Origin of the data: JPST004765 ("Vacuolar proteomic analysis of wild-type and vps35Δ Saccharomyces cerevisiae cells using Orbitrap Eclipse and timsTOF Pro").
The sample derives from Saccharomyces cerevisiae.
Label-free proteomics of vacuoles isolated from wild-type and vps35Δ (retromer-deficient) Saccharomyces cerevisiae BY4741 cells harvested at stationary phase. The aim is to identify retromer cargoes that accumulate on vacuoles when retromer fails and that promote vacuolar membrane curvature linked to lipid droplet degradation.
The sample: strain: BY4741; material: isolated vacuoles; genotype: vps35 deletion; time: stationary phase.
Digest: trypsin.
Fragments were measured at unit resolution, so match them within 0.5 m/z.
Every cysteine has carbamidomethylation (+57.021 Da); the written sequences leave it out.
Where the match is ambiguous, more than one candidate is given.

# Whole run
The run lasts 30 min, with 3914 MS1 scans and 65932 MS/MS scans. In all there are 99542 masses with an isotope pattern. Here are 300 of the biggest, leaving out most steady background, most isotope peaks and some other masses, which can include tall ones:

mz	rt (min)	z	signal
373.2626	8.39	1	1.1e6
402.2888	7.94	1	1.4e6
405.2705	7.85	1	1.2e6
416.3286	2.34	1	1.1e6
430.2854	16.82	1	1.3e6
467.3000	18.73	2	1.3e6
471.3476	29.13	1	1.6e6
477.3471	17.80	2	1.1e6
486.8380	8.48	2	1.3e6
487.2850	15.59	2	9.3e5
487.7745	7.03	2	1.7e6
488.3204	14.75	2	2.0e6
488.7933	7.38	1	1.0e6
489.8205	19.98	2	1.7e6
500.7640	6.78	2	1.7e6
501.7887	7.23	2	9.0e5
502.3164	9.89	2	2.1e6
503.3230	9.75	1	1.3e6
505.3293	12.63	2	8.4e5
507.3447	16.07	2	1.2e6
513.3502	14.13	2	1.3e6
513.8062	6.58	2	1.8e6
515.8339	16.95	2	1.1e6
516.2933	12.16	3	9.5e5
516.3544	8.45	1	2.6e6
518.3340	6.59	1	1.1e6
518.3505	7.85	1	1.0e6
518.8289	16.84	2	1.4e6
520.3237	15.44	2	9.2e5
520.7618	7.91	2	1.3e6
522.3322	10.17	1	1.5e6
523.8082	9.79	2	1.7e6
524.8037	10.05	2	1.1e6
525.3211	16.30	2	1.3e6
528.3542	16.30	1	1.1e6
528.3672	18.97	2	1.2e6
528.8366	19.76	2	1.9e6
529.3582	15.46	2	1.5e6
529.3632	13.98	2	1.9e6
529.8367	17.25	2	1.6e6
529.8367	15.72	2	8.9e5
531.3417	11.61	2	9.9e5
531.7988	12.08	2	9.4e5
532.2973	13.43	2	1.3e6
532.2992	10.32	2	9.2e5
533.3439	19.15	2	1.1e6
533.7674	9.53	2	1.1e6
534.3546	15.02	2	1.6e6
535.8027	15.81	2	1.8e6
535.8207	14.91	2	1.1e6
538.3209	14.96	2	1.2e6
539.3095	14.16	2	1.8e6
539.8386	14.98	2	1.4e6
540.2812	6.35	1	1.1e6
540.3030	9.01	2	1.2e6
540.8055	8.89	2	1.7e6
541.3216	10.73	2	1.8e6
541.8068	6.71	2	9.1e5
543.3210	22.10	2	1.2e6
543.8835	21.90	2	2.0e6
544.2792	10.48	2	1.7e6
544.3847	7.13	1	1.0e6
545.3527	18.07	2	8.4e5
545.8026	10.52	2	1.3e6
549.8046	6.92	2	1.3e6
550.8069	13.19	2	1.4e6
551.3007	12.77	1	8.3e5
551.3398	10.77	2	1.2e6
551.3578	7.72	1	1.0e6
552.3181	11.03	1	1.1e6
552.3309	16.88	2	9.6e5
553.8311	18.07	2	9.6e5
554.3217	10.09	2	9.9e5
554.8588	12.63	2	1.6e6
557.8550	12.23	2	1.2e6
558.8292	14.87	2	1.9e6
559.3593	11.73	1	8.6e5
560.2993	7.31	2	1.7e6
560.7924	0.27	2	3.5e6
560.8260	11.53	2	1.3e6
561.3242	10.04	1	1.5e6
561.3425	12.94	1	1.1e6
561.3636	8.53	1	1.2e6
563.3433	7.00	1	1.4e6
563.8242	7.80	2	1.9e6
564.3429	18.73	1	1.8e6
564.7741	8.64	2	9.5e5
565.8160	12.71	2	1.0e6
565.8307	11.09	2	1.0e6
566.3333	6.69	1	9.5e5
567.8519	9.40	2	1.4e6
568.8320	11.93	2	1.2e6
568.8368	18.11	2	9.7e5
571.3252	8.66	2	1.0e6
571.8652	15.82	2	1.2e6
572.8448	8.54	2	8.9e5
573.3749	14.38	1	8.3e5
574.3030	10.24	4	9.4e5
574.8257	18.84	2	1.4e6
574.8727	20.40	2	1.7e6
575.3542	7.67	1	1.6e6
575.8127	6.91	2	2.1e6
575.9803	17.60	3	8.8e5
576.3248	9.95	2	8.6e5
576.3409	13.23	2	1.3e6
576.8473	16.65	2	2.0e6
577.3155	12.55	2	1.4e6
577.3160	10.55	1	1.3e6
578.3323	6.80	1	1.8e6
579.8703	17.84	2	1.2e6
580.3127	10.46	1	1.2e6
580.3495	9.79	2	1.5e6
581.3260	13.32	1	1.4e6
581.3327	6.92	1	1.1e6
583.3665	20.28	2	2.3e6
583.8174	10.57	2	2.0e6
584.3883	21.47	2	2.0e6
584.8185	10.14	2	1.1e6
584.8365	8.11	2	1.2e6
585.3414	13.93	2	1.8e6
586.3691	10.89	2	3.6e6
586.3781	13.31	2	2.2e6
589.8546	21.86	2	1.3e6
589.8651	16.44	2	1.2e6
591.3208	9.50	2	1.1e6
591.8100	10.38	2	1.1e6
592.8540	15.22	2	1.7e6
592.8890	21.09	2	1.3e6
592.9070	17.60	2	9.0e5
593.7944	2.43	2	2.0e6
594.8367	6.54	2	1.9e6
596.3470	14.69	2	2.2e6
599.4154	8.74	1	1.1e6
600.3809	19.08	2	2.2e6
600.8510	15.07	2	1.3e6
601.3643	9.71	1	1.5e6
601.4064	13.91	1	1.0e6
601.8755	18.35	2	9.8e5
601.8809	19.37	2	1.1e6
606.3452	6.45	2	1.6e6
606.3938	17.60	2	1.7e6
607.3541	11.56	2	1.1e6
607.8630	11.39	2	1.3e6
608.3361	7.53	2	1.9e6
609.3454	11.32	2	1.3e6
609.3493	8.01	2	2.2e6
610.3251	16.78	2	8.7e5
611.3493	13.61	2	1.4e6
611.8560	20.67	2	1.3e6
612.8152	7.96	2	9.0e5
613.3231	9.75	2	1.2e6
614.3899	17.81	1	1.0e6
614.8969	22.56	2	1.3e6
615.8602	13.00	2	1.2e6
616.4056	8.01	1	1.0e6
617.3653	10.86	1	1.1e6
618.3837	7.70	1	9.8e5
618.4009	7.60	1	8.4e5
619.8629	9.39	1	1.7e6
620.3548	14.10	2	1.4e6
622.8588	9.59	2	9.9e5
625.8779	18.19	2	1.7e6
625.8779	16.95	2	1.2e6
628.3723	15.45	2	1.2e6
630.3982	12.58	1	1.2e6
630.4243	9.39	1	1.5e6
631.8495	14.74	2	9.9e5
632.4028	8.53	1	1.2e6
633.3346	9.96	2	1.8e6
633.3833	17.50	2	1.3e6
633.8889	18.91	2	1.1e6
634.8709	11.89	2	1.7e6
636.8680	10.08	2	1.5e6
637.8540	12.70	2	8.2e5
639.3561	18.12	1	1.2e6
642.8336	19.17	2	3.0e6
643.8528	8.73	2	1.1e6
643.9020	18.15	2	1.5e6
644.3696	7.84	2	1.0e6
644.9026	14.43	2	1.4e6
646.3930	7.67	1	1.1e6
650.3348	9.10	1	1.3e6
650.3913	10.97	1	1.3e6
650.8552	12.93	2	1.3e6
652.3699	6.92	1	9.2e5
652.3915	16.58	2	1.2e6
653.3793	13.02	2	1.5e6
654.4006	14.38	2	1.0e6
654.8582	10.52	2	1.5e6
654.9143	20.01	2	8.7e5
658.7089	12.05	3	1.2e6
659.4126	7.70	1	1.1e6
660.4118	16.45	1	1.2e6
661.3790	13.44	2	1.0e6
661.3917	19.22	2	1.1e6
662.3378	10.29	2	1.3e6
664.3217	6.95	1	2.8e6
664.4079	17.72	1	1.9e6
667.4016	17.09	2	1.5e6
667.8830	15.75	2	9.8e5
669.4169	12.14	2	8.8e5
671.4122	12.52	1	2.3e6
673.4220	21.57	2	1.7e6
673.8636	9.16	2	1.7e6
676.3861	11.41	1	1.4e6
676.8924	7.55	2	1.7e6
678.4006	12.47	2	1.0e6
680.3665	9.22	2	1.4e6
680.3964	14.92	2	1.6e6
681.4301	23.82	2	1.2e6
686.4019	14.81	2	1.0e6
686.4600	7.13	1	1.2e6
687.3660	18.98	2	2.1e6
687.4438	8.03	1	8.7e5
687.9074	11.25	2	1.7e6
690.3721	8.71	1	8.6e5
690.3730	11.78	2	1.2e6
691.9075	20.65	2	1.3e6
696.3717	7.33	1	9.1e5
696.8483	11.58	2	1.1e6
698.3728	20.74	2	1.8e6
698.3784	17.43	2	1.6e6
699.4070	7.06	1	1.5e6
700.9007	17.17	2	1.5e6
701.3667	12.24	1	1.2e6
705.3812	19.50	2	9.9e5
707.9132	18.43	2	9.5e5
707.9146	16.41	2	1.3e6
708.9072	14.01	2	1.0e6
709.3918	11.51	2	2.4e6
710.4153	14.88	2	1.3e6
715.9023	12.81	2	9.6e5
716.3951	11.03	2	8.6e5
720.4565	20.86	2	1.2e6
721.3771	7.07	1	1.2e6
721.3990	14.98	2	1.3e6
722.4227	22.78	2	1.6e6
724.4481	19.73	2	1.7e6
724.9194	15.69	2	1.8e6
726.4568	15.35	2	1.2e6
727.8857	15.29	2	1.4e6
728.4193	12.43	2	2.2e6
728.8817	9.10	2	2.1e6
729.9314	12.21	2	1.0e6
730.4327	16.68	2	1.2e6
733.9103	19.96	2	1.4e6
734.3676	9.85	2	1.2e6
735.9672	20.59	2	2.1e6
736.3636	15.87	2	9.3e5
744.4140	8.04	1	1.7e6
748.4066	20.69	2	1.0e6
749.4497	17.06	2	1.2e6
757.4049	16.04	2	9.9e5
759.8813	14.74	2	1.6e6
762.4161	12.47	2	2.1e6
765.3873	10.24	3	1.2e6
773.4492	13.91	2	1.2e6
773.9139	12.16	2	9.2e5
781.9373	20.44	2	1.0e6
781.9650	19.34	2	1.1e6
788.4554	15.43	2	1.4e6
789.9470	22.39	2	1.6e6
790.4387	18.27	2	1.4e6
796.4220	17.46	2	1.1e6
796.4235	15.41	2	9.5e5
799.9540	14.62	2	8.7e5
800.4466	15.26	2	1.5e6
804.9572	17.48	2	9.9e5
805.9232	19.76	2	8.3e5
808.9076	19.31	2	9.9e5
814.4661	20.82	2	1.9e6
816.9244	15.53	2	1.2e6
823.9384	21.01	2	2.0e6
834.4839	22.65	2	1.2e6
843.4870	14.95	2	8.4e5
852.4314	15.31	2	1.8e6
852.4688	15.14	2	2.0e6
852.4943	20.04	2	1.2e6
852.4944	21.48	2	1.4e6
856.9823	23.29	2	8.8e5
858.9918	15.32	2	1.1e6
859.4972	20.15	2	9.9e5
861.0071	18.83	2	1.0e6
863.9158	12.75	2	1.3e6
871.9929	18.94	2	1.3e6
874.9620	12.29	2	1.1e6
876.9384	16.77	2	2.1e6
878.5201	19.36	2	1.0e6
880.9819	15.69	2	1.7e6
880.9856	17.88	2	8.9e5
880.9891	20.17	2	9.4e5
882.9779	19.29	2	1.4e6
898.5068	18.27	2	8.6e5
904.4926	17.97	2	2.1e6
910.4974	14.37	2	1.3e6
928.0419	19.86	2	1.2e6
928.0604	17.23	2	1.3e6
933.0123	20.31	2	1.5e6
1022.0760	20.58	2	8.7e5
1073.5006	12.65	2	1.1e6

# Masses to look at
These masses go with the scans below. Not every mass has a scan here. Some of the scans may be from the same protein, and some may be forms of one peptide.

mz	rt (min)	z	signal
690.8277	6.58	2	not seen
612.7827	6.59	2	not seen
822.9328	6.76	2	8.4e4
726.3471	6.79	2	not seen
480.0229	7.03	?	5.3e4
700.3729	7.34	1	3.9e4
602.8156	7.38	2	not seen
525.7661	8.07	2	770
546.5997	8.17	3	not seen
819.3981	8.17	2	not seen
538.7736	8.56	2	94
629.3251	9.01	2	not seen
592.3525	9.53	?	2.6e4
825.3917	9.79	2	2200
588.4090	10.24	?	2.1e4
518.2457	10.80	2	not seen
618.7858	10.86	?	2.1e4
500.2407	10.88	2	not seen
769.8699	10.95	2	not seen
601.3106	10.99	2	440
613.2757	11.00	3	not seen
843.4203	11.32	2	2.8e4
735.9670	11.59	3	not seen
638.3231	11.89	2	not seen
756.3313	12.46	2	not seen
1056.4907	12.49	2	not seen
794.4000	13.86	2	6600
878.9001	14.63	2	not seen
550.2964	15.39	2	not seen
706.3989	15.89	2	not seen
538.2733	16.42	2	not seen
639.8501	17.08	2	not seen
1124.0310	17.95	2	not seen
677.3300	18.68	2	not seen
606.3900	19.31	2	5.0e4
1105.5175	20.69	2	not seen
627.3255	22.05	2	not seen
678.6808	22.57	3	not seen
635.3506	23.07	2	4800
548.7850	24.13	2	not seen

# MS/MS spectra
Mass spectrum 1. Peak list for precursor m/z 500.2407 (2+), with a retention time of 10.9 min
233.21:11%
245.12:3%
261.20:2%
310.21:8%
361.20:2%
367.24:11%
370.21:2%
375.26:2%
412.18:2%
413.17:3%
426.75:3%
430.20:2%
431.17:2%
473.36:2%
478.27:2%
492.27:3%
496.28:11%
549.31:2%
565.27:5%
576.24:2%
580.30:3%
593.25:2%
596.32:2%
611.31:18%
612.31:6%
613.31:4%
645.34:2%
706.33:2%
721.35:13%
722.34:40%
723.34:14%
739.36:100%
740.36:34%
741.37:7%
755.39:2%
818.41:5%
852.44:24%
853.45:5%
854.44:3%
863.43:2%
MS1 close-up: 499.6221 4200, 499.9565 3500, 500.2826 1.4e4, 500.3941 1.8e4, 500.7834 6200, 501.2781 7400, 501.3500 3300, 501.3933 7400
Peak identities: {"310.21": "y2 +YK", "367.24": "y3 +G", "496.28": "y4 +E", "611.31": "y5 +D", "739.36": "y6 +Q", "370.21": "y6++", "852.44": "y7 +L", "426.75": "y7++", "261.20": "b2 +FL", "853.45": "b7", "478.27": "y4-H2O", "593.25": "y5-H2O", "721.35": "y6-H2O", "722.34": "y6-NH3", "233.21": "a2", "612.31": "y5 iso1", "723.34": "y6-NH3 iso1", "740.36": "y6 iso1", "854.44": "b7 iso1"}
Likeliest peptide: FLQDEGYK (99%)
Source protein: Activator of stress genes 1 (ASG1, P40467)

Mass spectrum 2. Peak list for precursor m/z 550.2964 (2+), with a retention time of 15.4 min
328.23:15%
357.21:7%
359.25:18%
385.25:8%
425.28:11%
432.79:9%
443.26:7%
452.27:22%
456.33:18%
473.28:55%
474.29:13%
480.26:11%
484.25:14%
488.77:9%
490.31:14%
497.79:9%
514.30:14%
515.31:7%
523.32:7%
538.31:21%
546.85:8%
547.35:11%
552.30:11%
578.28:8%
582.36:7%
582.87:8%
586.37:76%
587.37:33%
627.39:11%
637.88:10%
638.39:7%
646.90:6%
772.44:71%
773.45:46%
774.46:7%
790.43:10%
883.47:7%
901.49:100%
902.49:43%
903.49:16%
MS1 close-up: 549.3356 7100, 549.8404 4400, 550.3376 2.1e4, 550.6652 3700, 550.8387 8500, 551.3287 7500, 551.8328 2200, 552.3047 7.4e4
Peak identities: {"359.25": "y3 +PSR", "473.28": "y4 +N", "586.37": "y5 +I", "772.44": "y6 +W", "901.49": "y7 +E", "328.23": "b3 +VVE", "514.30": "b4 +W", "627.39": "b5 +I", "883.47": "y7-H2O", "474.29": "y4 iso1", "587.37": "y5 iso1", "773.45": "y6 iso1", "902.49": "y7 iso1"}
Likeliest peptide: VVEWINPSR (99%)
Source protein: ISWI chromatin-remodeling complex ATPase ISW2 (ISW2, Q08773)

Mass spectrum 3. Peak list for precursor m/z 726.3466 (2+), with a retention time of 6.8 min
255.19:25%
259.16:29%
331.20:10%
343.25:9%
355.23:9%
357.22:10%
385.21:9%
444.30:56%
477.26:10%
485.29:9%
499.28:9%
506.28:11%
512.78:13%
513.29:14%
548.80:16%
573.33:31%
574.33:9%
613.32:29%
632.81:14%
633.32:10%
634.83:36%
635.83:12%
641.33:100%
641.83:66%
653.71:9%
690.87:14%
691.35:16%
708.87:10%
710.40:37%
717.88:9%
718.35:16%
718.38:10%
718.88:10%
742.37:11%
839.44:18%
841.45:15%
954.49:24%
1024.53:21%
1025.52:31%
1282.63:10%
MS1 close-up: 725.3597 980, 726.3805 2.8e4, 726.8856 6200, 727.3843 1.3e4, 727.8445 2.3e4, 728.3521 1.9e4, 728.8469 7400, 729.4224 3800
Peak identities: {"343.25": "y3 +APR", "444.30": "y4 +T", "573.33": "y5 +E", "710.40": "y6 +H", "839.44": "y7 +E", "477.26": "y8++ +N", "1024.53": "y9 +A", "512.78": "y9++", "641.33": "y12++ +GEA", "690.87": "y13++ +V", "357.22": "b4", "499.28": "b6 +AA", "613.32": "b7 +N", "742.37": "b8 +E", "255.19": "y2-NH3", "574.33": "y5 iso1"}
Likeliest peptide: AVGEAANEHETAPR (99%)
Source protein: Long-chain-fatty-acid--CoA ligase 4 (FAA4, P47912)

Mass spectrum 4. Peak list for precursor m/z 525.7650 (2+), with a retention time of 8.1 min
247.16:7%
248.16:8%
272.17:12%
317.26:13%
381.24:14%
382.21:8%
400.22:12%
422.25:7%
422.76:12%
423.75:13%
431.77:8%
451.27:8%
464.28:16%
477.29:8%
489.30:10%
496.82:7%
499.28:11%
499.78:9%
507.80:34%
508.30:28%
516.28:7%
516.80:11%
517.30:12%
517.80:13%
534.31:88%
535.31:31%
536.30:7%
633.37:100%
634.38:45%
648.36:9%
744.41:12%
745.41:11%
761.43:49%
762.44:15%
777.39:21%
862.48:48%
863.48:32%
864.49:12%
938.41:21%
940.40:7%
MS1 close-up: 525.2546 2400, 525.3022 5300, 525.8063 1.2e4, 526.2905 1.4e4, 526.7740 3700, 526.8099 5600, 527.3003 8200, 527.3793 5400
Peak identities: {"317.26": "y3 +GIK", "477.29": "y4 +C", "534.31": "y5 +G", "633.37": "y6 +V", "761.43": "y7 +Q", "381.24": "y7++", "862.48": "y8 +T", "431.77": "y8++", "516.28": "y5-H2O", "744.41": "y7-NH3", "422.76": "y8-H2O++", "272.17": "b3-H2O", "400.22": "b4-H2O", "499.28": "b5-H2O", "489.30": "a5", "516.80": "precursor-H2O++", "535.31": "y5 iso1", "634.38": "y6 iso1", "762.44": "y7 iso1", "863.48": "y8 iso1"}
Likeliest peptide: STTQVGCGIK (99%)
Source protein: Protein PRY1 (PRY1, P47032)

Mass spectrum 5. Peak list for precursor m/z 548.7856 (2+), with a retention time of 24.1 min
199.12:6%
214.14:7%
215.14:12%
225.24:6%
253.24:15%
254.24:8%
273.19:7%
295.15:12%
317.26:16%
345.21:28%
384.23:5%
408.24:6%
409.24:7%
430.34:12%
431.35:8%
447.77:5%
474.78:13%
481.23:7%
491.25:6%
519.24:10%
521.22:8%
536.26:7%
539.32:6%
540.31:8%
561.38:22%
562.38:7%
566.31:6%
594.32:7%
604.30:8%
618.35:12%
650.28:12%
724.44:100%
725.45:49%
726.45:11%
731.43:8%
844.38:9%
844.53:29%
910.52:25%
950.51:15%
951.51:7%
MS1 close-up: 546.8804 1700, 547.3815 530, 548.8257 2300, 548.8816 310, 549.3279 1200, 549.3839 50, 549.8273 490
Peak identities: {"317.26": "y3 +LGK", "430.34": "y4 +L", "561.38": "y5 +M", "724.44": "y6 +Y", "910.52": "y7 +W", "536.26": "b3 +WWY", "950.51": "b7", "519.24": "b3-NH3", "345.21": "a2", "562.38": "y5 iso1", "725.45": "y6 iso1", "951.51": "b7 iso1"}
Likeliest peptide: WWYMLLGK (99%)
Source protein: Cell wall integrity sensor MID2 (MID2, P36027)

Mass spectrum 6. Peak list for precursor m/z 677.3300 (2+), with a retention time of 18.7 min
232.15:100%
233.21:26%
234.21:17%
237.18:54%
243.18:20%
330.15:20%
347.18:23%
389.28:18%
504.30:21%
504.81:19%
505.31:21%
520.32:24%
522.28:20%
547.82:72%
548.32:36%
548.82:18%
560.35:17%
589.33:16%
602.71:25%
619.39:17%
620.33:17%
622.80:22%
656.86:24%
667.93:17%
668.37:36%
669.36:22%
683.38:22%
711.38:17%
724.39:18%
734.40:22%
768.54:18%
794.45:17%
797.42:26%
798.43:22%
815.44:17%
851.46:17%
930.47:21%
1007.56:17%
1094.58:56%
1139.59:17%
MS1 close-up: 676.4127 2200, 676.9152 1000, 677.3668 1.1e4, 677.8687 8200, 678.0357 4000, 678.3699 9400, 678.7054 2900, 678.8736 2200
Peak identities: {"389.28": "y3 +LEK", "520.32": "y4 +M", "683.38": "y5 +Y", "797.42": "y6 +N", "1007.56": "y8 +PI", "504.30": "y8++", "1094.58": "y9 +S", "547.82": "y9++", "347.18": "b3 +CVS", "330.15": "b3-NH3", "232.15": "a2", "668.37": "precursor-H2O++"}
Likeliest peptide: CVSPINYMLEK (99%)
Source protein: Biogenesis of lysosome-related organelles complex 1 subunit BLS1 (BLS1, Q06071)

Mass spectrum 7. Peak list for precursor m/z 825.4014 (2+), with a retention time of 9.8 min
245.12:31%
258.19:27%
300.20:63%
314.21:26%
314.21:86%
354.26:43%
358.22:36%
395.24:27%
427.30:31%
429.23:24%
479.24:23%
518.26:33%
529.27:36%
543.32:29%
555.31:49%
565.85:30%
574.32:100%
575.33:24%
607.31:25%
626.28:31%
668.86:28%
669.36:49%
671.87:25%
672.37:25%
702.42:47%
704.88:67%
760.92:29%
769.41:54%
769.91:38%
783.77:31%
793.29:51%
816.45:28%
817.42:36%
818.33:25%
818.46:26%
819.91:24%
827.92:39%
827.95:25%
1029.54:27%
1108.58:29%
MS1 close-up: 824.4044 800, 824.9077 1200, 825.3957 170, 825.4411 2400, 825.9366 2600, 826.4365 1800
Peak identities: {"574.32": "y5", "702.42": "y6 +K", "1108.58": "y9 +EYN", "668.86": "y11++ +ID", "314.21": "b3 +IEA", "427.30": "b4 +I", "258.19": "y2-H2O", "575.33": "y5 iso1"}
Likeliest peptide: IEAIDEYNKPNSEK (90%)
Source protein: ISWI chromatin-remodeling complex ATPase ISW2 (ISW2, Q08773)

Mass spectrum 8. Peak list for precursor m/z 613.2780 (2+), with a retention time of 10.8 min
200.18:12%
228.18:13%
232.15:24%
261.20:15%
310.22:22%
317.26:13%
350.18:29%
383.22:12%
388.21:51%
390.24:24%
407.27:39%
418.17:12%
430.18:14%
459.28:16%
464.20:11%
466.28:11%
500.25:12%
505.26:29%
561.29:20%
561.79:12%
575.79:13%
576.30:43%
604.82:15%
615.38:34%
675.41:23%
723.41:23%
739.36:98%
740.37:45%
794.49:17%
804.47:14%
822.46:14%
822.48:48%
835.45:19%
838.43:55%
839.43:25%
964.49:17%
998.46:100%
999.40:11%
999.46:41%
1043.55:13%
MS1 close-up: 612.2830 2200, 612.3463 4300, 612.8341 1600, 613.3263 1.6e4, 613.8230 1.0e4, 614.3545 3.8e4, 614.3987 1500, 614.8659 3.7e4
Peak identities: {"261.20": "y2 +NK", "390.24": "y3 +E", "505.26": "y4 +D", "576.30": "y5 +A", "739.36": "y6 +Y", "838.43": "y7 +V", "998.46": "y8 +C", "228.18": "b2 +NI", "388.21": "b3 +C", "200.18": "a2", "459.28": "a4", "740.37": "y6 iso1", "839.43": "y7 iso1", "999.40": "y8 iso1"}
Likeliest peptide: NICVYADENK (99%)
Source protein: Long-chain-fatty-acid--CoA ligase 4 (FAA4, P47912)

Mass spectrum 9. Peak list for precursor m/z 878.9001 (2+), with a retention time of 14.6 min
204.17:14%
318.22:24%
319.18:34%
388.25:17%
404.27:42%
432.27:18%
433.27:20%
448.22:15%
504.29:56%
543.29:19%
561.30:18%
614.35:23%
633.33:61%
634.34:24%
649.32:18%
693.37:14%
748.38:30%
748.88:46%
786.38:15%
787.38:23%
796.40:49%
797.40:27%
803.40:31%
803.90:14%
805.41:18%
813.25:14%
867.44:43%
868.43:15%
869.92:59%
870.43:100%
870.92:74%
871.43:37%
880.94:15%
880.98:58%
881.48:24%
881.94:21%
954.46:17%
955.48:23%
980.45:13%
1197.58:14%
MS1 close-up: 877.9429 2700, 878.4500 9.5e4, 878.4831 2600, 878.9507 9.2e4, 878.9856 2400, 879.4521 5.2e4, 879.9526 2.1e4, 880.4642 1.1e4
Peak identities: {"204.17": "y2 +GK", "318.22": "y3 +N", "504.29": "y4 +W", "633.33": "y5 +E", "796.40": "y6 +Y", "867.44": "y7 +A", "954.46": "y8 +S", "748.38": "y13++", "805.41": "y14++ +N", "319.18": "b3 +FNG", "432.27": "b4 +I", "561.30": "b5 +E", "803.40": "b7 +NQ", "543.29": "b5-H2O", "786.38": "b7-NH3", "404.27": "a4", "869.92": "precursor-H2O++", "634.34": "y5 iso1", "797.40": "y6 iso1", "868.43": "y7 iso1"}
Likeliest peptide: FNGIENQSAYEWNGK (99%)
Source protein: ISWI chromatin-remodeling complex ATPase ISW2 (ISW2, Q08773)

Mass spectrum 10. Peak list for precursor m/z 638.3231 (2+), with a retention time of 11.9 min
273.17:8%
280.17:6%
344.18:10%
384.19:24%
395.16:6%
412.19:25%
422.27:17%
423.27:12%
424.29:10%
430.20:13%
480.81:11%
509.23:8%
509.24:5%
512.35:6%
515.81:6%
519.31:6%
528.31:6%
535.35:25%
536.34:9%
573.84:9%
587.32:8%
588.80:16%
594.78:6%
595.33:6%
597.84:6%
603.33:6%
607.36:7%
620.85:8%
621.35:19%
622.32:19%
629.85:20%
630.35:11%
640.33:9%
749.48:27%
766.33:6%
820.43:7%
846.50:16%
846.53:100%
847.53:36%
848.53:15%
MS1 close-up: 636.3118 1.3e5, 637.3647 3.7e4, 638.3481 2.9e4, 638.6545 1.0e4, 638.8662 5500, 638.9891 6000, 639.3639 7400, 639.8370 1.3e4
Peak identities: {"422.27": "y4", "535.35": "y5 +I", "749.48": "y7 +IT", "846.53": "y8 +P", "480.81": "y9++ +N", "573.84": "y11++ +GE", "430.20": "b4", "640.33": "b6 +PI", "412.19": "b4-H2O", "509.23": "b5-H2O", "536.34": "y5 iso1", "847.53": "y8 iso1"}
Likeliest peptide: EGENPITISSTK (99%)
Source protein: Dol-P-Glc:Glc(2)Man(9)GlcNAc(2)-PP-Dol alpha-1,2-glucosyltransferase (DIE2, P50076)

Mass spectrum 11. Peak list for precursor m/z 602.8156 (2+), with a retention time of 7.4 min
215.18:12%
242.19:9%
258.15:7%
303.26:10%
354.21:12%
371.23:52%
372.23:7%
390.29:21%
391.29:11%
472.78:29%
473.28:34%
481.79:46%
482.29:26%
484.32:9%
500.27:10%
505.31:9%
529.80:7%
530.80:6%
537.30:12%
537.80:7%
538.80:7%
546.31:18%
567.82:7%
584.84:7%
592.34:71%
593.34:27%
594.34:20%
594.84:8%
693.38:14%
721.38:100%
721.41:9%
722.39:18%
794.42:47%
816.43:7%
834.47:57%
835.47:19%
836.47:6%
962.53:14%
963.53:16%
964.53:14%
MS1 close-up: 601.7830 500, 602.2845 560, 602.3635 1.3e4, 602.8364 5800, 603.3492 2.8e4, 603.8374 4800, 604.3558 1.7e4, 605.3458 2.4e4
Peak identities: {"303.26": "y2 +RK", "390.29": "y3 +S", "505.31": "y4 +D", "592.34": "y5 +S", "721.38": "y6 +E", "834.47": "y7 +L", "962.53": "y8 +Q", "481.79": "y8++", "546.31": "y9++ +E", "371.23": "b3 +LEQ", "484.32": "b4 +L", "529.80": "b9++", "816.43": "y7-H2O", "472.78": "y8-H2O++", "537.30": "y9-H2O++", "354.21": "b3-NH3", "215.18": "a2", "593.34": "y5 iso1", "835.47": "y7 iso1"}
Likeliest peptide: LEQLESDSRK (90%)
Source protein: Casein kinase II subunit beta' (CKB2, P38930)

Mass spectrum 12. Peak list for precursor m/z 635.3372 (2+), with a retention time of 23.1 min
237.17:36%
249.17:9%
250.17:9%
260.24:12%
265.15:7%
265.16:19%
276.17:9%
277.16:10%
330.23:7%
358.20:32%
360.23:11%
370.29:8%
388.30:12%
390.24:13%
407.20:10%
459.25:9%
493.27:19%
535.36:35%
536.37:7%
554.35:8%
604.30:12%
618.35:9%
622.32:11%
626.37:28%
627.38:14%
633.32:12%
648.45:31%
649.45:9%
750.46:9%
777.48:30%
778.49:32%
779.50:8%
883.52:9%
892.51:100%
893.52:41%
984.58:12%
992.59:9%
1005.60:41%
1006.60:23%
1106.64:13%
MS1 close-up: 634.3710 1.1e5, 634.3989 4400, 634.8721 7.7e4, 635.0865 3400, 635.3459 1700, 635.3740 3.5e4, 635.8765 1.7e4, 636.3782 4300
Peak identities: {"260.24": "y2 +LK", "388.30": "y3 +Q", "535.36": "y4 +F", "648.45": "y5 +L", "777.48": "y6 +E", "892.51": "y7 +D", "1005.60": "y8 +I", "1106.64": "y9 +T", "265.16": "b2 +YT", "493.27": "b4 +ID", "622.32": "b5 +E", "370.29": "y3-H2O", "360.23": "b3-H2O", "604.30": "b5-H2O", "992.59": "b8-H2O", "237.17": "a2", "626.37": "precursor-H2O++", "536.37": "y4 iso1", "649.45": "y5 iso1", "893.52": "y7 iso1", "1006.60": "y8 iso1"}
Likeliest peptide: YTIDELFQLK (99%)
Source protein: Cap-associated protein CAF20 (CAF20, P12962)

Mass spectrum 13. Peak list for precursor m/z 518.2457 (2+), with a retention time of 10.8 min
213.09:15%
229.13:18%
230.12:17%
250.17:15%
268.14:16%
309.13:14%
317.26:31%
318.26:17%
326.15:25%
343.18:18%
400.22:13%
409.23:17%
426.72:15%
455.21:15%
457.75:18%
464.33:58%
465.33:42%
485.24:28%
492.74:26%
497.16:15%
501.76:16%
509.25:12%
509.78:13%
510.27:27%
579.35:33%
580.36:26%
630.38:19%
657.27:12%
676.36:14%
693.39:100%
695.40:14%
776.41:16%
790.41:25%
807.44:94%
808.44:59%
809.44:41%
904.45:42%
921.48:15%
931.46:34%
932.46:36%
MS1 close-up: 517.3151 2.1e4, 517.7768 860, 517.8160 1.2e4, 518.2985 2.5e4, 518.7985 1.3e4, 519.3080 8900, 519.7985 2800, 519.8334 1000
Peak identities: {"317.26": "y3 +GIK", "464.33": "y4 +F", "579.35": "y5 +D", "693.39": "y6 +N", "807.44": "y7 +N", "921.48": "y8 +N", "229.13": "b2 +NN", "343.18": "b3 +N", "776.41": "b7", "676.36": "y6-NH3", "790.41": "y7-NH3", "904.45": "y8-NH3", "326.15": "b3-NH3", "509.25": "precursor-H2O++", "808.44": "y7 iso1"}
Likeliest peptide: NNNNDFGIK (99%)
Source protein: a variant or close relative of Activator of stress genes 1 (ASG1, P40467)

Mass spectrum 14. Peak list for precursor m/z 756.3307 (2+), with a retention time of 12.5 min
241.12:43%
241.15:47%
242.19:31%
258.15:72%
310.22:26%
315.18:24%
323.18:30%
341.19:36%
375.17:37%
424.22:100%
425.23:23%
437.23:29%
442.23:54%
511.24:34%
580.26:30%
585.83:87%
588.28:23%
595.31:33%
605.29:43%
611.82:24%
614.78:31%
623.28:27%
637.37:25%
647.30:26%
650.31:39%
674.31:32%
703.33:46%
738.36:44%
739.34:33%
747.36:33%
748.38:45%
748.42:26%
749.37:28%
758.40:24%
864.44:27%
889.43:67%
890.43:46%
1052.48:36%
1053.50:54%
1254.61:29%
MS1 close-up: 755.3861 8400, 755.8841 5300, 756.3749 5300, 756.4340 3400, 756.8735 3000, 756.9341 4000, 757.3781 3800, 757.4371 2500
Peak identities: {"310.22": "y2 +YK", "588.28": "y4 +DY", "703.33": "y5 +D", "889.43": "y7 +SV", "1052.48": "y8 +Y", "1254.61": "y10 +TT", "258.15": "b2 +EQ", "623.28": "b5 +TTY", "241.15": "b2-NH3", "341.19": "b3-H2O", "442.23": "b4-H2O", "605.29": "b5-H2O", "747.36": "precursor-H2O++", "890.43": "y7 iso1"}
Likeliest peptide: EQTTYSVDDYYK (99%)
Source protein: ISWI chromatin-remodeling complex ATPase ISW2 (ISW2, Q08773)

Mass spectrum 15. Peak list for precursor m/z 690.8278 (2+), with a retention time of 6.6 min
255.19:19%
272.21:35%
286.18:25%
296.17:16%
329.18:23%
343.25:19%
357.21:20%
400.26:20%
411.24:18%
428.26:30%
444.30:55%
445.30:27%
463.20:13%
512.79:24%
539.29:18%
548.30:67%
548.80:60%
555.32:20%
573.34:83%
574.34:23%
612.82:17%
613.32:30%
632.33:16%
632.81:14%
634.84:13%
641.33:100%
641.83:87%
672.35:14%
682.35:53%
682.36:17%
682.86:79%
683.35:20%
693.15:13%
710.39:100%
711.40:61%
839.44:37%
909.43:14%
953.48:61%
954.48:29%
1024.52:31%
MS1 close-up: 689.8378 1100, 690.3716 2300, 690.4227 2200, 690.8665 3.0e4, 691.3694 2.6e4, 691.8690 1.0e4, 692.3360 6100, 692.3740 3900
Relative to scan 3, this peptide measures about 71.04 Da lighter. Recurring here: scan 3's y3, y4, y5, y6, y7, y9, y9++ and y12++. Moved by the same mass: scan 3's b4 to 286.18 (b3 here), b6 to 428.26 (b5 here).
Peak identities: {"272.21": "y2 +PR", "343.25": "y3 +A", "444.30": "y4 +T", "573.34": "y5 +E", "710.39": "y6 +H", "839.44": "y7 +E", "953.48": "y8 +N", "1024.52": "y9 +A", "512.79": "y9++", "548.30": "y10++ +A", "612.82": "y11++ +E", "641.33": "y12++ +G", "286.18": "b3 +VGE", "357.21": "b4 +A", "428.26": "b5 +A", "255.19": "y2-NH3", "539.29": "y10-H2O++", "632.33": "y12-H2O++", "329.18": "a4", "400.26": "a5", "909.43": "a9", "411.24": "b5-NH3 or y7-H2O++", "555.32": "y5-H2O or b11++", "574.34": "y5 iso1", "711.40": "y6 iso1", "954.48": "y8 iso1"}
Likeliest peptide: VGEAANEHETAPR (99%)
Source protein: Long-chain-fatty-acid--CoA ligase 4 (FAA4, P47912)

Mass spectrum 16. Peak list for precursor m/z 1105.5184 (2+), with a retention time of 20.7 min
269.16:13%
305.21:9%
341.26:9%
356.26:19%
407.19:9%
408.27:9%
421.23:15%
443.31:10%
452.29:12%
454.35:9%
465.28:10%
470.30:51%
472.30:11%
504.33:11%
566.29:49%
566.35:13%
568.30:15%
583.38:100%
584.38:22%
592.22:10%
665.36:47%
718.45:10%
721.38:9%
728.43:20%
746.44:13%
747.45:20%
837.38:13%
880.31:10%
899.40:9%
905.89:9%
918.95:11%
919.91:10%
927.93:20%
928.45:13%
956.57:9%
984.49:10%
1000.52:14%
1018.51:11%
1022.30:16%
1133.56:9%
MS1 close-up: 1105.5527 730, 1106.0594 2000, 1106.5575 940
Peak identities: {"566.29": "y4", "665.36": "y5 +V", "1018.51": "y8 +PQQ", "1133.56": "y9 +D", "927.93": "y15++", "984.49": "y16++ +L", "356.26": "b3 +ELL", "470.30": "b4 +N", "583.38": "b5 +I", "746.44": "b6 +Y", "1000.52": "y8-H2O", "452.29": "b4-H2O", "728.43": "b6-H2O", "718.45": "a6", "584.38": "b5 iso1"}
Likeliest peptide: ELLNIYDSEDPQQVFDER (99%)
Source protein: 26S proteasome regulatory subunit RPN3 (RPN3, P40016)

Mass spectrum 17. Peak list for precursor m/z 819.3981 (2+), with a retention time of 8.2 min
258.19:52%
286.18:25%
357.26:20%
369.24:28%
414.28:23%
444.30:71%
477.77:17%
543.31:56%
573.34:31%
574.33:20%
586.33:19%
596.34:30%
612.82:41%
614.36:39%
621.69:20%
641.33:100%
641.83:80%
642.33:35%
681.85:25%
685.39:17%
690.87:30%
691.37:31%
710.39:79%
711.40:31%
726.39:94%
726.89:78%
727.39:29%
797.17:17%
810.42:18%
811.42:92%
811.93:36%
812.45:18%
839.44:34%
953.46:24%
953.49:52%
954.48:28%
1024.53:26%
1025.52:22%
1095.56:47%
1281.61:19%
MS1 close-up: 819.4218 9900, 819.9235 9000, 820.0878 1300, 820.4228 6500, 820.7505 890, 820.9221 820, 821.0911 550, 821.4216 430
Compared with scan 3, this peptide measures about 186.10 Da heavier. Shared peaks include that scan's y4, y5, y6, y7, y9, y12++ and y13++. Shifted by that mass: scan 3's b4 to 543.31 (b6 here), b6 to 685.39 (b8 here).
Peak identities: {"444.30": "y4", "573.34": "y5 +E", "710.39": "y6 +H", "839.44": "y7 +E", "953.49": "y8 +N", "1024.53": "y9 +A", "1095.56": "y10 +A", "612.82": "y11++ +E", "1281.61": "y12 +G", "641.33": "y12++", "690.87": "y13++ +V", "726.39": "y14++ +A", "258.19": "b3 +SVA", "357.26": "b4 +V", "414.28": "b5 +G", "543.31": "b6 +E", "614.36": "b7 +A", "685.39": "b8 +A", "681.85": "y13-H2O++", "596.34": "b7-H2O", "586.33": "a7", "810.42": "precursor-H2O++", "711.40": "y6 iso1", "954.48": "y8 iso1"}
Likeliest peptide: SVAVGEAANEHETAPR (99%)
Source protein: Long-chain-fatty-acid--CoA ligase 4 (FAA4, P47912)

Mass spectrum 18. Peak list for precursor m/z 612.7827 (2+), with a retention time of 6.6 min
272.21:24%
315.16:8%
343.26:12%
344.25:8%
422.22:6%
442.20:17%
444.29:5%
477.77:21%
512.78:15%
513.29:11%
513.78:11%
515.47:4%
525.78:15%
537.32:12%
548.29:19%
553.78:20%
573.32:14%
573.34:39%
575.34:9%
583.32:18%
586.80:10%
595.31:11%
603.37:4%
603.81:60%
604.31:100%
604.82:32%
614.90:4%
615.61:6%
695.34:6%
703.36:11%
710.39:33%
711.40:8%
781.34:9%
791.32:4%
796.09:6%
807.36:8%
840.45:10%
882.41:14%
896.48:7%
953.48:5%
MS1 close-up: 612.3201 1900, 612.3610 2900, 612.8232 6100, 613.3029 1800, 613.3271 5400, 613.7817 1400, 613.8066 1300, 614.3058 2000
Relative to scan 15, this peptide measures about 156.09 Da lighter. Shared peaks include that scan's y3, y4, y5, y6, y9++ and y10++.
Peak identities: {"343.26": "y3 +APR", "444.29": "y4 +T", "573.34": "y5 +E", "710.39": "y6 +H", "512.78": "y9++ +ANE", "548.29": "y10++ +A", "781.34": "b7", "882.41": "b8 +T", "525.78": "b10++ +AP", "272.21": "y2 or b3", "603.81": "precursor-H2O++", "711.40": "y6 iso1"}
Likeliest peptide: EAANEHETAPR (99%)
Source protein: Long-chain-fatty-acid--CoA ligase 4 (FAA4, P47912)

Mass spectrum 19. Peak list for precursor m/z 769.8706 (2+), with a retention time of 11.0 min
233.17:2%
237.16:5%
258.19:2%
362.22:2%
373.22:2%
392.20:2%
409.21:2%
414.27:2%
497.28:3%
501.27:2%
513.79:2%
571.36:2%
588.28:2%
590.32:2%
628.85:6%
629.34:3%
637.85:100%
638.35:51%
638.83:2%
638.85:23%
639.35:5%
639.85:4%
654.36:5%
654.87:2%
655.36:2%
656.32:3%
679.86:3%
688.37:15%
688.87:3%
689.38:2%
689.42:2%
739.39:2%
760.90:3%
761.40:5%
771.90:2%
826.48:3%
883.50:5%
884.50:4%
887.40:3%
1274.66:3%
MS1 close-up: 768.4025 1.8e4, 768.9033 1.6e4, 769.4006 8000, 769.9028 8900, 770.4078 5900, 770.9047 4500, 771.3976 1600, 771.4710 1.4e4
Peak identities: {"588.28": "y5", "826.48": "y7 +HT", "883.50": "y8 +G", "1274.66": "y11 +PYM", "637.85": "y11++", "688.37": "y12++ +T", "362.22": "b3 +YTP", "656.32": "b5 +YM", "258.19": "y2-NH3", "571.36": "y5-NH3", "628.85": "y11-H2O++", "237.16": "a2", "497.28": "a4", "760.90": "precursor-H2O++"}
Likeliest peptide: YTPYMGHTEALQK (99%)
Source protein: Biogenesis of lysosome-related organelles complex 1 subunit BLS1 (BLS1, Q06071)

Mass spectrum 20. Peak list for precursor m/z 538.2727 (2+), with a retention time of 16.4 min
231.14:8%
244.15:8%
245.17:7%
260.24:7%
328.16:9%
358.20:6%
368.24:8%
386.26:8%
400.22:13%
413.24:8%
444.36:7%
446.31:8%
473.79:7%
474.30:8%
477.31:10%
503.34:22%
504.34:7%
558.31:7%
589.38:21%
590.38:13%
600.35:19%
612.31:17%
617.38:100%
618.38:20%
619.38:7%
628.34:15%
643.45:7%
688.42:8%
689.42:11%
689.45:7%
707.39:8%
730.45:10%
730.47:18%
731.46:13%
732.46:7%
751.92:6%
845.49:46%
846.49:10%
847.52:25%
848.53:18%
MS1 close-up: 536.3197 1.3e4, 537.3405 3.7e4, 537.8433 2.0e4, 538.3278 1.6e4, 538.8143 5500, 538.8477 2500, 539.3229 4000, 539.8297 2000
Peak identities: {"260.24": "y2 +IK", "446.31": "y3 +W", "503.34": "y4 +G", "617.38": "y5 +N", "730.47": "y6 +L", "845.49": "y7 +D", "473.79": "y8++ +T", "231.14": "b2 +ET", "600.35": "y5-NH3", "328.16": "b3-H2O", "612.31": "b6-H2O", "504.34": "y4 iso1", "618.38": "y5 iso1", "846.49": "y7 iso1"}
Likeliest peptide: ETDLNGWIK (99%)
Source protein: Actin-related protein 5 (ARP5, P53946)

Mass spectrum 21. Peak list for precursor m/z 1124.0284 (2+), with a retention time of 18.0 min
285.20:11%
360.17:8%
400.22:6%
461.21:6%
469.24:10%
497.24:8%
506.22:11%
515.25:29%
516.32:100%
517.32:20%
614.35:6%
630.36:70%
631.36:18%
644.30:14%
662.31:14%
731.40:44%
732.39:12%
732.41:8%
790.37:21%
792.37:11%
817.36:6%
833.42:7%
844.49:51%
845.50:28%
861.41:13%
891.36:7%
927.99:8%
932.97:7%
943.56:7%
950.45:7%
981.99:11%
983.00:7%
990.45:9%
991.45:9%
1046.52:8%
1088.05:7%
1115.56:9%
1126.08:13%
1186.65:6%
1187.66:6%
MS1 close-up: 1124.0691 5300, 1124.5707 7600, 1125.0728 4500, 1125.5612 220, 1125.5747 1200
Peak identities: {"516.32": "y5", "630.36": "y6 +N", "731.40": "y7 +T", "844.49": "y8 +L", "943.56": "y9 +V", "1186.65": "y11 +DQ", "981.99": "y18++", "285.20": "b3 +GVQ", "400.22": "b4 +D", "515.25": "b5 +D", "662.31": "b6 +F", "790.37": "b7 +Q", "861.41": "b8 +A", "990.45": "b9 +E", "497.24": "b5-H2O", "644.30": "b6-H2O", "833.42": "a8", "517.32": "y5 iso1", "631.36": "y6 iso1", "732.39": "y7 iso1", "845.50": "y8 iso1"}
Likeliest peptide: GVQDDFQAEADQVLTNPNTGK (99%)
Source protein: Low-affinity glucose transporter HXT3 (HXT3, P32466)

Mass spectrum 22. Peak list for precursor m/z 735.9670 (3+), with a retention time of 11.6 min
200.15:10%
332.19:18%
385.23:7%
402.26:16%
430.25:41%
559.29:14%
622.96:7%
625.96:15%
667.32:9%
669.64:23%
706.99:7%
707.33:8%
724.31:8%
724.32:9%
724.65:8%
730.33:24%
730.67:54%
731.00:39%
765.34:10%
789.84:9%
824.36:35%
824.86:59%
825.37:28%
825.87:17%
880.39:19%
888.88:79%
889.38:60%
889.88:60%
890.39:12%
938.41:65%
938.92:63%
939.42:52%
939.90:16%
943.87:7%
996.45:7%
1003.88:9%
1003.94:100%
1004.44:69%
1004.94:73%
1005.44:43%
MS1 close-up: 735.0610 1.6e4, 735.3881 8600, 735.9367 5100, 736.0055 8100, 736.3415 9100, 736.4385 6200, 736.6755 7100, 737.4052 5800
Peak identities: {"765.34": "y6", "880.39": "y7 +D", "724.32": "y12++", "824.36": "y14++ +AE", "888.88": "y15++ +E", "938.41": "y16++ +V", "625.96": "y16+++", "1003.94": "y17++ +M", "669.64": "y17+++", "200.15": "b2 +AQ", "430.25": "b4 +MV", "559.29": "b5 +E", "402.26": "a4", "730.33": "precursor-H2O+++"}
Likeliest peptide: AQMVEAEDDSHLDEMNEDK (90%)
Source protein: Actin-related protein 5 (ARP5, P53946)

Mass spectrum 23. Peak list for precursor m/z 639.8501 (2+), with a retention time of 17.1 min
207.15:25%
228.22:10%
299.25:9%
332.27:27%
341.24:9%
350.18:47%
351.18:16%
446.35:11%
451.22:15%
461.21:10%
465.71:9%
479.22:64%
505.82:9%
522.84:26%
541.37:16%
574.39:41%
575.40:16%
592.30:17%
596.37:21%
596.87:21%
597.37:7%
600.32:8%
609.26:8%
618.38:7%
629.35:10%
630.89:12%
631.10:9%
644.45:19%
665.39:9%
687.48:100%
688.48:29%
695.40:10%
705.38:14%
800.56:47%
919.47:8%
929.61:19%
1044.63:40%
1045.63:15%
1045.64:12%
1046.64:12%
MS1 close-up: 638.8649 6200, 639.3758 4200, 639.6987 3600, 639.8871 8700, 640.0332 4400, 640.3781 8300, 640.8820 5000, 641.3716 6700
Peak identities: {"332.27": "y3 +GKK", "574.39": "y5 +EI", "687.48": "y6 +I", "800.56": "y7 +I", "929.61": "y8 +E", "1044.63": "y9 +D", "522.84": "y9++", "596.37": "y10++ +F", "350.18": "b3 +SFD", "479.22": "b4 +E", "592.30": "b5 +I", "705.38": "b6 +I", "461.21": "b4-H2O", "207.15": "a2", "451.22": "a4", "919.47": "a8", "630.89": "precursor-H2O++", "351.18": "b3 iso1", "575.40": "y5 iso1", "688.48": "y6 iso1", "1045.63": "y9 iso1"}
Likeliest peptide: SFDEIIEIGKK (99%)
Source protein: Long-chain-fatty-acid--CoA ligase 4 (FAA4, P47912)

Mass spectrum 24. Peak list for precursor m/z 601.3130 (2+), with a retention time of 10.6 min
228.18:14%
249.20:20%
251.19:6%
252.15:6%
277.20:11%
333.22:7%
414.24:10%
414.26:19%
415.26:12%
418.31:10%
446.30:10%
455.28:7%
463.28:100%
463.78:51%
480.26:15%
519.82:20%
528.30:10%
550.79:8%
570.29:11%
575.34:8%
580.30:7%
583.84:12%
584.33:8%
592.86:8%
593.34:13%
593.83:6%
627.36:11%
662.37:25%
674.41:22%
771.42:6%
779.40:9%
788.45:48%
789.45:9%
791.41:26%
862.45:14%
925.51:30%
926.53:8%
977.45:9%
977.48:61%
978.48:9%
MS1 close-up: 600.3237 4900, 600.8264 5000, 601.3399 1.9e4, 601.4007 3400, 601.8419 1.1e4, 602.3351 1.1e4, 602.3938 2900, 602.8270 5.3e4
Peak identities: {"333.22": "y3 +GEK", "446.30": "y4 +L", "575.34": "y5 +E", "674.41": "y6 +V", "788.45": "y7 +N", "925.51": "y8 +H", "463.28": "y8++", "277.20": "b2 +YL", "414.26": "b3 +H", "528.30": "b4 +N", "627.36": "b5 +V", "926.53": "b8 +ELG", "771.42": "y7-NH3", "249.20": "a2", "789.45": "y7 iso1"}
Likeliest peptide: YLHNVELGEK (99%)
Source protein: ISWI chromatin-remodeling complex ATPase ISW2 (ISW2, Q08773)

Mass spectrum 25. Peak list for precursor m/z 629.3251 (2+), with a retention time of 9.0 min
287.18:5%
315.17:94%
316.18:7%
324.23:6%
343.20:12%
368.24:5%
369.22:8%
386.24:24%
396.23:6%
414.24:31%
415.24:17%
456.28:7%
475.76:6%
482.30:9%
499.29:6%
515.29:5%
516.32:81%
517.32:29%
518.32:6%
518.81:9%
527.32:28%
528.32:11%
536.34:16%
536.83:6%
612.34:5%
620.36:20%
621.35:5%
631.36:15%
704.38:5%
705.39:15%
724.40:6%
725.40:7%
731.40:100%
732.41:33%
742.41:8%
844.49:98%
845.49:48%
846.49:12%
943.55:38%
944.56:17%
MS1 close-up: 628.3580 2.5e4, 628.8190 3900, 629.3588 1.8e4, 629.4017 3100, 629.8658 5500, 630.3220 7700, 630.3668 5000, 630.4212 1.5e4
Compared with scan 21, this peptide measures about 989.41 Da lighter. Shared peaks include that scan's y5, y7, y8 and y9.
Peak identities: {"516.32": "y5", "731.40": "y7 +TN", "844.49": "y8 +L", "943.55": "y9 +V", "536.34": "y10++ +Q", "315.17": "b3 +ADQ", "414.24": "b4 +V", "527.32": "b5 +L", "742.41": "b7 +TN", "612.34": "y6-H2O", "396.23": "b4-H2O", "724.40": "b7-H2O", "725.40": "b7-NH3", "386.24": "a4", "620.36": "precursor-H2O++", "517.32": "y5 iso1", "528.32": "b5 iso1", "732.41": "y7 iso1", "845.49": "y8 iso1", "944.56": "y9 iso1"}
Likeliest peptide: ADQVLTNPNTGK (90%)
Source protein: Low-affinity glucose transporter HXT3 (HXT3, P32466)

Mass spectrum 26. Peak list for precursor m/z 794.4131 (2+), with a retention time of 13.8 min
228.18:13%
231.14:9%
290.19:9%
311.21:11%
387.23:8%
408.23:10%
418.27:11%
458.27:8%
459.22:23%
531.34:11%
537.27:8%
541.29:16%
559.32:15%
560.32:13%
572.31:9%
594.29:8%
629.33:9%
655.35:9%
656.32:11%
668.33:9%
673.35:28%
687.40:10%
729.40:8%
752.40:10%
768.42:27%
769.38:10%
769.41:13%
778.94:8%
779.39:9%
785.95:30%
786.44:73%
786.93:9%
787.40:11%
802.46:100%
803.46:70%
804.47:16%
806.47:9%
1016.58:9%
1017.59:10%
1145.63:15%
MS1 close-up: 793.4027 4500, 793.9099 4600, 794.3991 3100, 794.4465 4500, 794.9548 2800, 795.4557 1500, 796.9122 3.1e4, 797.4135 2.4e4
Peak identities: {"418.27": "y4", "531.34": "y5 +L", "802.46": "y8 +PSS", "458.27": "y9++ +L", "1016.58": "y10 +T", "1145.63": "y11 +E", "228.18": "b2 +IN", "572.31": "b5 +TNE", "673.35": "b6 +T", "786.44": "b7 +L", "687.40": "y7-H2O", "311.21": "b3-H2O", "655.35": "b6-H2O", "656.32": "b6-NH3", "768.42": "b7-H2O"}
Likeliest peptide: INTNETLPSSLSSPK (99%)
Source protein: Serine/threonine-protein kinase YPK2/YKR2 (YPK2, P18961)

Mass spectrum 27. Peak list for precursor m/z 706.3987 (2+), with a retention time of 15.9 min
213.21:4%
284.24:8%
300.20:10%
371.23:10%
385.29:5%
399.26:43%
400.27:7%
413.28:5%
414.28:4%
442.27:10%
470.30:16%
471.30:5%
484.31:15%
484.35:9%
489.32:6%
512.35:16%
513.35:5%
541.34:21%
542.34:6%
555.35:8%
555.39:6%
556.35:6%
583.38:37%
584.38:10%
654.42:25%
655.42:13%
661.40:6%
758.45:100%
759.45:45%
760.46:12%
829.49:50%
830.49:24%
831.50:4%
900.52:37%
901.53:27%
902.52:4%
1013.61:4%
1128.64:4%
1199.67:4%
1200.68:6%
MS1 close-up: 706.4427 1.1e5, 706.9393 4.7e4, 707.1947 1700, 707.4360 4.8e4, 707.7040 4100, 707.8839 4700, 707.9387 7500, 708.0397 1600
Peak identities: no ion series assigned
Likeliest peptide: no confident match

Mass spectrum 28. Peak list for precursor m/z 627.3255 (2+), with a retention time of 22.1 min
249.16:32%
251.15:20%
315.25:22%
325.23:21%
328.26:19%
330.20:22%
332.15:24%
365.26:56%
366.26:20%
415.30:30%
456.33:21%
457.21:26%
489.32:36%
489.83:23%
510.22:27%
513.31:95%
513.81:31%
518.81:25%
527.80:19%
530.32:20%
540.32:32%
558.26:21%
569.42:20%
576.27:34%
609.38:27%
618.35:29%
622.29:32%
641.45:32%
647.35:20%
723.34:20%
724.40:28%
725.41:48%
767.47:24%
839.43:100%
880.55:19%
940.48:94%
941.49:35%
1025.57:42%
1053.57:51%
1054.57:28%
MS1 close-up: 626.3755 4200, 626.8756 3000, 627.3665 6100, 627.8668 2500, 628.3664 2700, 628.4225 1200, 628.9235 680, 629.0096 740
Peak identities: {"365.26": "y3 +FKA", "609.38": "y5 +ML", "724.40": "y6 +D", "839.43": "y7 +D", "940.48": "y8 +T", "1053.57": "y9 +L", "415.30": "b4", "530.32": "b5 +D", "618.35": "precursor-H2O++", "941.49": "y8 iso1", "1054.57": "y9 iso1"}
Likeliest peptide: SILTDDMLFKA (99%)
Source protein: Mitochondrial import inner membrane translocase subunit TIM50 (TIM50, Q02776)

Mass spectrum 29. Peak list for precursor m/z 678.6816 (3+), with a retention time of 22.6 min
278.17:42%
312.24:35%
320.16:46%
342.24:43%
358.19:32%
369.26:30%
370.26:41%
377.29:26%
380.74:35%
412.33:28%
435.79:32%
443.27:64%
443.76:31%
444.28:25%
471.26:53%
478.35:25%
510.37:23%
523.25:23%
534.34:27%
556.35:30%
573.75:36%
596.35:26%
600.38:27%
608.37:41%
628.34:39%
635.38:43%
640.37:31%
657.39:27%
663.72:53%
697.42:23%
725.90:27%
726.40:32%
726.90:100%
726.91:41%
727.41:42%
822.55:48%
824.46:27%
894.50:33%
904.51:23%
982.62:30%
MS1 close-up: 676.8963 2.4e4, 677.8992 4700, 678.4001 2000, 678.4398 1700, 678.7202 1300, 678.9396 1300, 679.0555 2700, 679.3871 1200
Peak identities: no ion series assigned
Likeliest peptide: not identified

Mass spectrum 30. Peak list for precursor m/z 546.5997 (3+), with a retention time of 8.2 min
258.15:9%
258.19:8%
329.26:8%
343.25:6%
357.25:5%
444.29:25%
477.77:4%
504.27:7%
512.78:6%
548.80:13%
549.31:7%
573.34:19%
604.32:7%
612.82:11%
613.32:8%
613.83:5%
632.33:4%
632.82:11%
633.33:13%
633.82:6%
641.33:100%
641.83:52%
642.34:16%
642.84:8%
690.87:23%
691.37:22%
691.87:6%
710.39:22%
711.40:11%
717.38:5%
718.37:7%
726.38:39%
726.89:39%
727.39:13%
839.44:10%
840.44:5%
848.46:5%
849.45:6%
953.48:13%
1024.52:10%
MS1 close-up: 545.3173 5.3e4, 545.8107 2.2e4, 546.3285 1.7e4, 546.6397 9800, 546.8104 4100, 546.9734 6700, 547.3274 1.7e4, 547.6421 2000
The same neutral mass as scan 17, at another charge and at about the same time. Shared peaks include scan 17's y6, y7, y8, y9, y11++, y12++, y13++ and y14++.
Peak identities: {"343.25": "y3 +APR", "444.29": "y4 +T", "573.34": "y5 +E", "710.39": "y6 +H", "839.44": "y7 +E", "953.48": "y8 +N", "1024.52": "y9 +A", "512.78": "y9++", "612.82": "y11++ +EA", "641.33": "y12++ +G", "690.87": "y13++ +V", "726.38": "y14++ +A", "258.15": "b3 +SVA", "357.25": "b4 +V", "632.33": "y12-H2O++", "717.38": "y14-H2O++", "329.26": "a4", "711.40": "y6 iso1", "840.44": "y7 iso1"}
Likeliest peptide: SVAVGEAANEHETAPR (99%)
Source protein: Long-chain-fatty-acid--CoA ligase 4 (FAA4, P47912)

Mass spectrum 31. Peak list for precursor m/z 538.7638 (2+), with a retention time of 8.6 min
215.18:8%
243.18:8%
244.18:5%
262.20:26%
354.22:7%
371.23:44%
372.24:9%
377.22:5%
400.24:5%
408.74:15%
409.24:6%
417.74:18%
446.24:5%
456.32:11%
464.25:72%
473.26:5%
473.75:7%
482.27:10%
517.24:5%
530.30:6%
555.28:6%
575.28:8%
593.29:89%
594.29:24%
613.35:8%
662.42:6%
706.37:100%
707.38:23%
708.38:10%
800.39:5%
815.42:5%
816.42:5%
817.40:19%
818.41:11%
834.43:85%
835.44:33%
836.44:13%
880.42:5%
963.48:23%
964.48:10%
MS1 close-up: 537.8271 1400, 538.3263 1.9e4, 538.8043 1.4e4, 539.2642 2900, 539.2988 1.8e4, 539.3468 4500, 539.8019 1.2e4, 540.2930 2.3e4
Compared with scan 11, the neutral mass is about 128.10 Da lighter. The peaks in common include that scan's b3. Shifted by that mass: that scan's y3 to 262.20 (y2 here), y4 to 377.22 (y3 here), y5 to 464.25 (y4 here), y6 to 593.29 (y5 here), y7 to 706.37 (y6 here).
Peak identities: {"262.20": "y2 +SR", "377.22": "y3 +D", "464.25": "y4 +S", "593.29": "y5 +E", "706.37": "y6 +L", "834.43": "y7 +Q", "417.74": "y7++", "963.48": "y8 +E", "482.27": "y8++", "243.18": "b2 +LE", "371.23": "b3 +Q", "613.35": "b5 +LE", "815.42": "b7 +SD", "446.24": "y4-H2O", "575.28": "y5-H2O", "817.40": "y7-NH3", "408.74": "y7-H2O++", "473.26": "y8-H2O++", "354.22": "b3-NH3", "215.18": "a2", "456.32": "a4", "372.24": "b3 iso1", "594.29": "y5 iso1", "707.38": "y6 iso1", "818.41": "y7-NH3 iso1", "835.44": "y7 iso1", "964.48": "y8 iso1"}
Likeliest peptide: LEQLESDSR (99%)
Source protein: Casein kinase II subunit beta' (CKB2, P38930)

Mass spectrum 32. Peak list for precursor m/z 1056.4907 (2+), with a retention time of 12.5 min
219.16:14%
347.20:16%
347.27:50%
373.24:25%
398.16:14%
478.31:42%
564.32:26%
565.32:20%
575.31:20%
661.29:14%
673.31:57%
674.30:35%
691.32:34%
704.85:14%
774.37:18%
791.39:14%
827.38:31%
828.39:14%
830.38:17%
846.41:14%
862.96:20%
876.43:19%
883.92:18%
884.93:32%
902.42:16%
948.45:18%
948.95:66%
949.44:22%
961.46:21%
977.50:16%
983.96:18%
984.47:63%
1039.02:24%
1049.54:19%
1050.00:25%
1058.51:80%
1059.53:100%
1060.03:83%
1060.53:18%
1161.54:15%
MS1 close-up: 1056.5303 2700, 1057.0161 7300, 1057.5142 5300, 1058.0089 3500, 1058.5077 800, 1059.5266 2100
Peak identities: {"347.27": "y3 +TVK", "478.31": "y4 +M", "691.32": "b7", "977.50": "b10 +TQG", "1161.54": "b12 +PS", "846.41": "y8-H2O", "673.31": "b7-H2O", "774.37": "b8-H2O", "902.42": "b9-H2O", "949.44": "a10"}
Likeliest peptide: ASQSSTETQGPSSESGLMTVK (90%)
Source protein: Serine/threonine-protein kinase YPK2/YKR2 (YPK2, P18961)

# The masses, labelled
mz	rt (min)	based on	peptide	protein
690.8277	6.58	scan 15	VGEAANEHETAPR	FAA4
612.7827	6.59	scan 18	EAANEHETAPR	FAA4
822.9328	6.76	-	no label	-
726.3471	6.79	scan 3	AVGEAANEHETAPR	FAA4
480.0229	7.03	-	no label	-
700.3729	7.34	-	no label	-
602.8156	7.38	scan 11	LEQLESDSRK	CKB2
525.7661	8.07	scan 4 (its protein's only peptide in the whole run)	STTQVGCGIK	PRY1 (rests on one peptide)
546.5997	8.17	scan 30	SVAVGEAANEHETAPR	FAA4
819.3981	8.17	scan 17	SVAVGEAANEHETAPR	FAA4
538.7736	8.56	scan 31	LEQLESDSR	CKB2
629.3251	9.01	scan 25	ADQVLTNPNTGK	HXT3
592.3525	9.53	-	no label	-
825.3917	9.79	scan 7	IEAIDEYNKPNSEK	ISW2
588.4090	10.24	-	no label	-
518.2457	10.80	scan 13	NNNNDFGIK	a variant or close relative of ASG1
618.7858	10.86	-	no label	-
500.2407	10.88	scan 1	FLQDEGYK	ASG1
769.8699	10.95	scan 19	YTPYMGHTEALQK	BLS1
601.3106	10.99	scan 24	YLHNVELGEK	ISW2
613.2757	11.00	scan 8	NICVYADENK	FAA4
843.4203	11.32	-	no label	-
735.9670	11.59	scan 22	AQMVEAEDDSHLDEMNEDK	ARP5
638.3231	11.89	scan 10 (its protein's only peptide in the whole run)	EGENPITISSTK	DIE2 (rests on one peptide)
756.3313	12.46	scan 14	EQTTYSVDDYYK	ISW2
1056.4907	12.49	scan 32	ASQSSTETQGPSSESGLMTVK	YPK2
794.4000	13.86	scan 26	INTNETLPSSLSSPK	YPK2
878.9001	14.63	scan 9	FNGIENQSAYEWNGK	ISW2
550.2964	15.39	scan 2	VVEWINPSR	ISW2
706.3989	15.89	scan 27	no label	-
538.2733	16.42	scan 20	ETDLNGWIK	ARP5
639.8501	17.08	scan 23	SFDEIIEIGKK	FAA4
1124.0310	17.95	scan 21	GVQDDFQAEADQVLTNPNTGK	HXT3
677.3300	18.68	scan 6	CVSPINYMLEK	BLS1
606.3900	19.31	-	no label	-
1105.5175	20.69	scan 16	ELLNIYDSEDPQQVFDER	RPN3
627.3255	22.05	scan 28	SILTDDMLFKA	TIM50
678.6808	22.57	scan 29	no label	-
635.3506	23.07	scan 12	YTIDELFQLK	CAF20
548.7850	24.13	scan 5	WWYMLLGK	MID2

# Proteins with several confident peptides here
- Scans 1 and 13: 2 peptides of Activator of stress genes 1 (ASG1, P40467) or of its close relatives.
- Scans 2, 7, 9, 14 and 24: 5 peptides of ISWI chromatin-remodeling complex ATPase ISW2 (ISW2, Q08773). These scans cover residues 546-559, 711-725, 735-743, 749-760 and 946-955 of its 1120 residues.
- Scans 3, 8, 15, 17, 18, 23 and 30: 6 peptides of Long-chain-fatty-acid--CoA ligase 4 (FAA4, P47912). These scans cover residues 6-21, 239-249 and 579-588 of its 694 residues.
- Scans 6 and 19: 2 peptides of Biogenesis of lysosome-related organelles complex 1 subunit BLS1 (BLS1, Q06071). These scans cover residues 73-96 of its 122 residues.
- Scans 11 and 31: 2 peptides of Casein kinase II subunit beta' (CKB2, P38930). These scans cover residues 99-108 of its 258 residues.
- Scans 20 and 22: 2 peptides of Actin-related protein 5 (ARP5, P53946). These scans cover residues 374-392 and 454-462 of its 755 residues.
- Scans 21 and 25: 2 peptides of Low-affinity glucose transporter HXT3 (HXT3, P32466). These scans cover residues 36-56 of its 567 residues.
- Scans 26 and 32: 2 peptides of Serine/threonine-protein kinase YPK2/YKR2 (YPK2, P18961). These scans cover residues 61-75 and 100-120 of its 677 residues.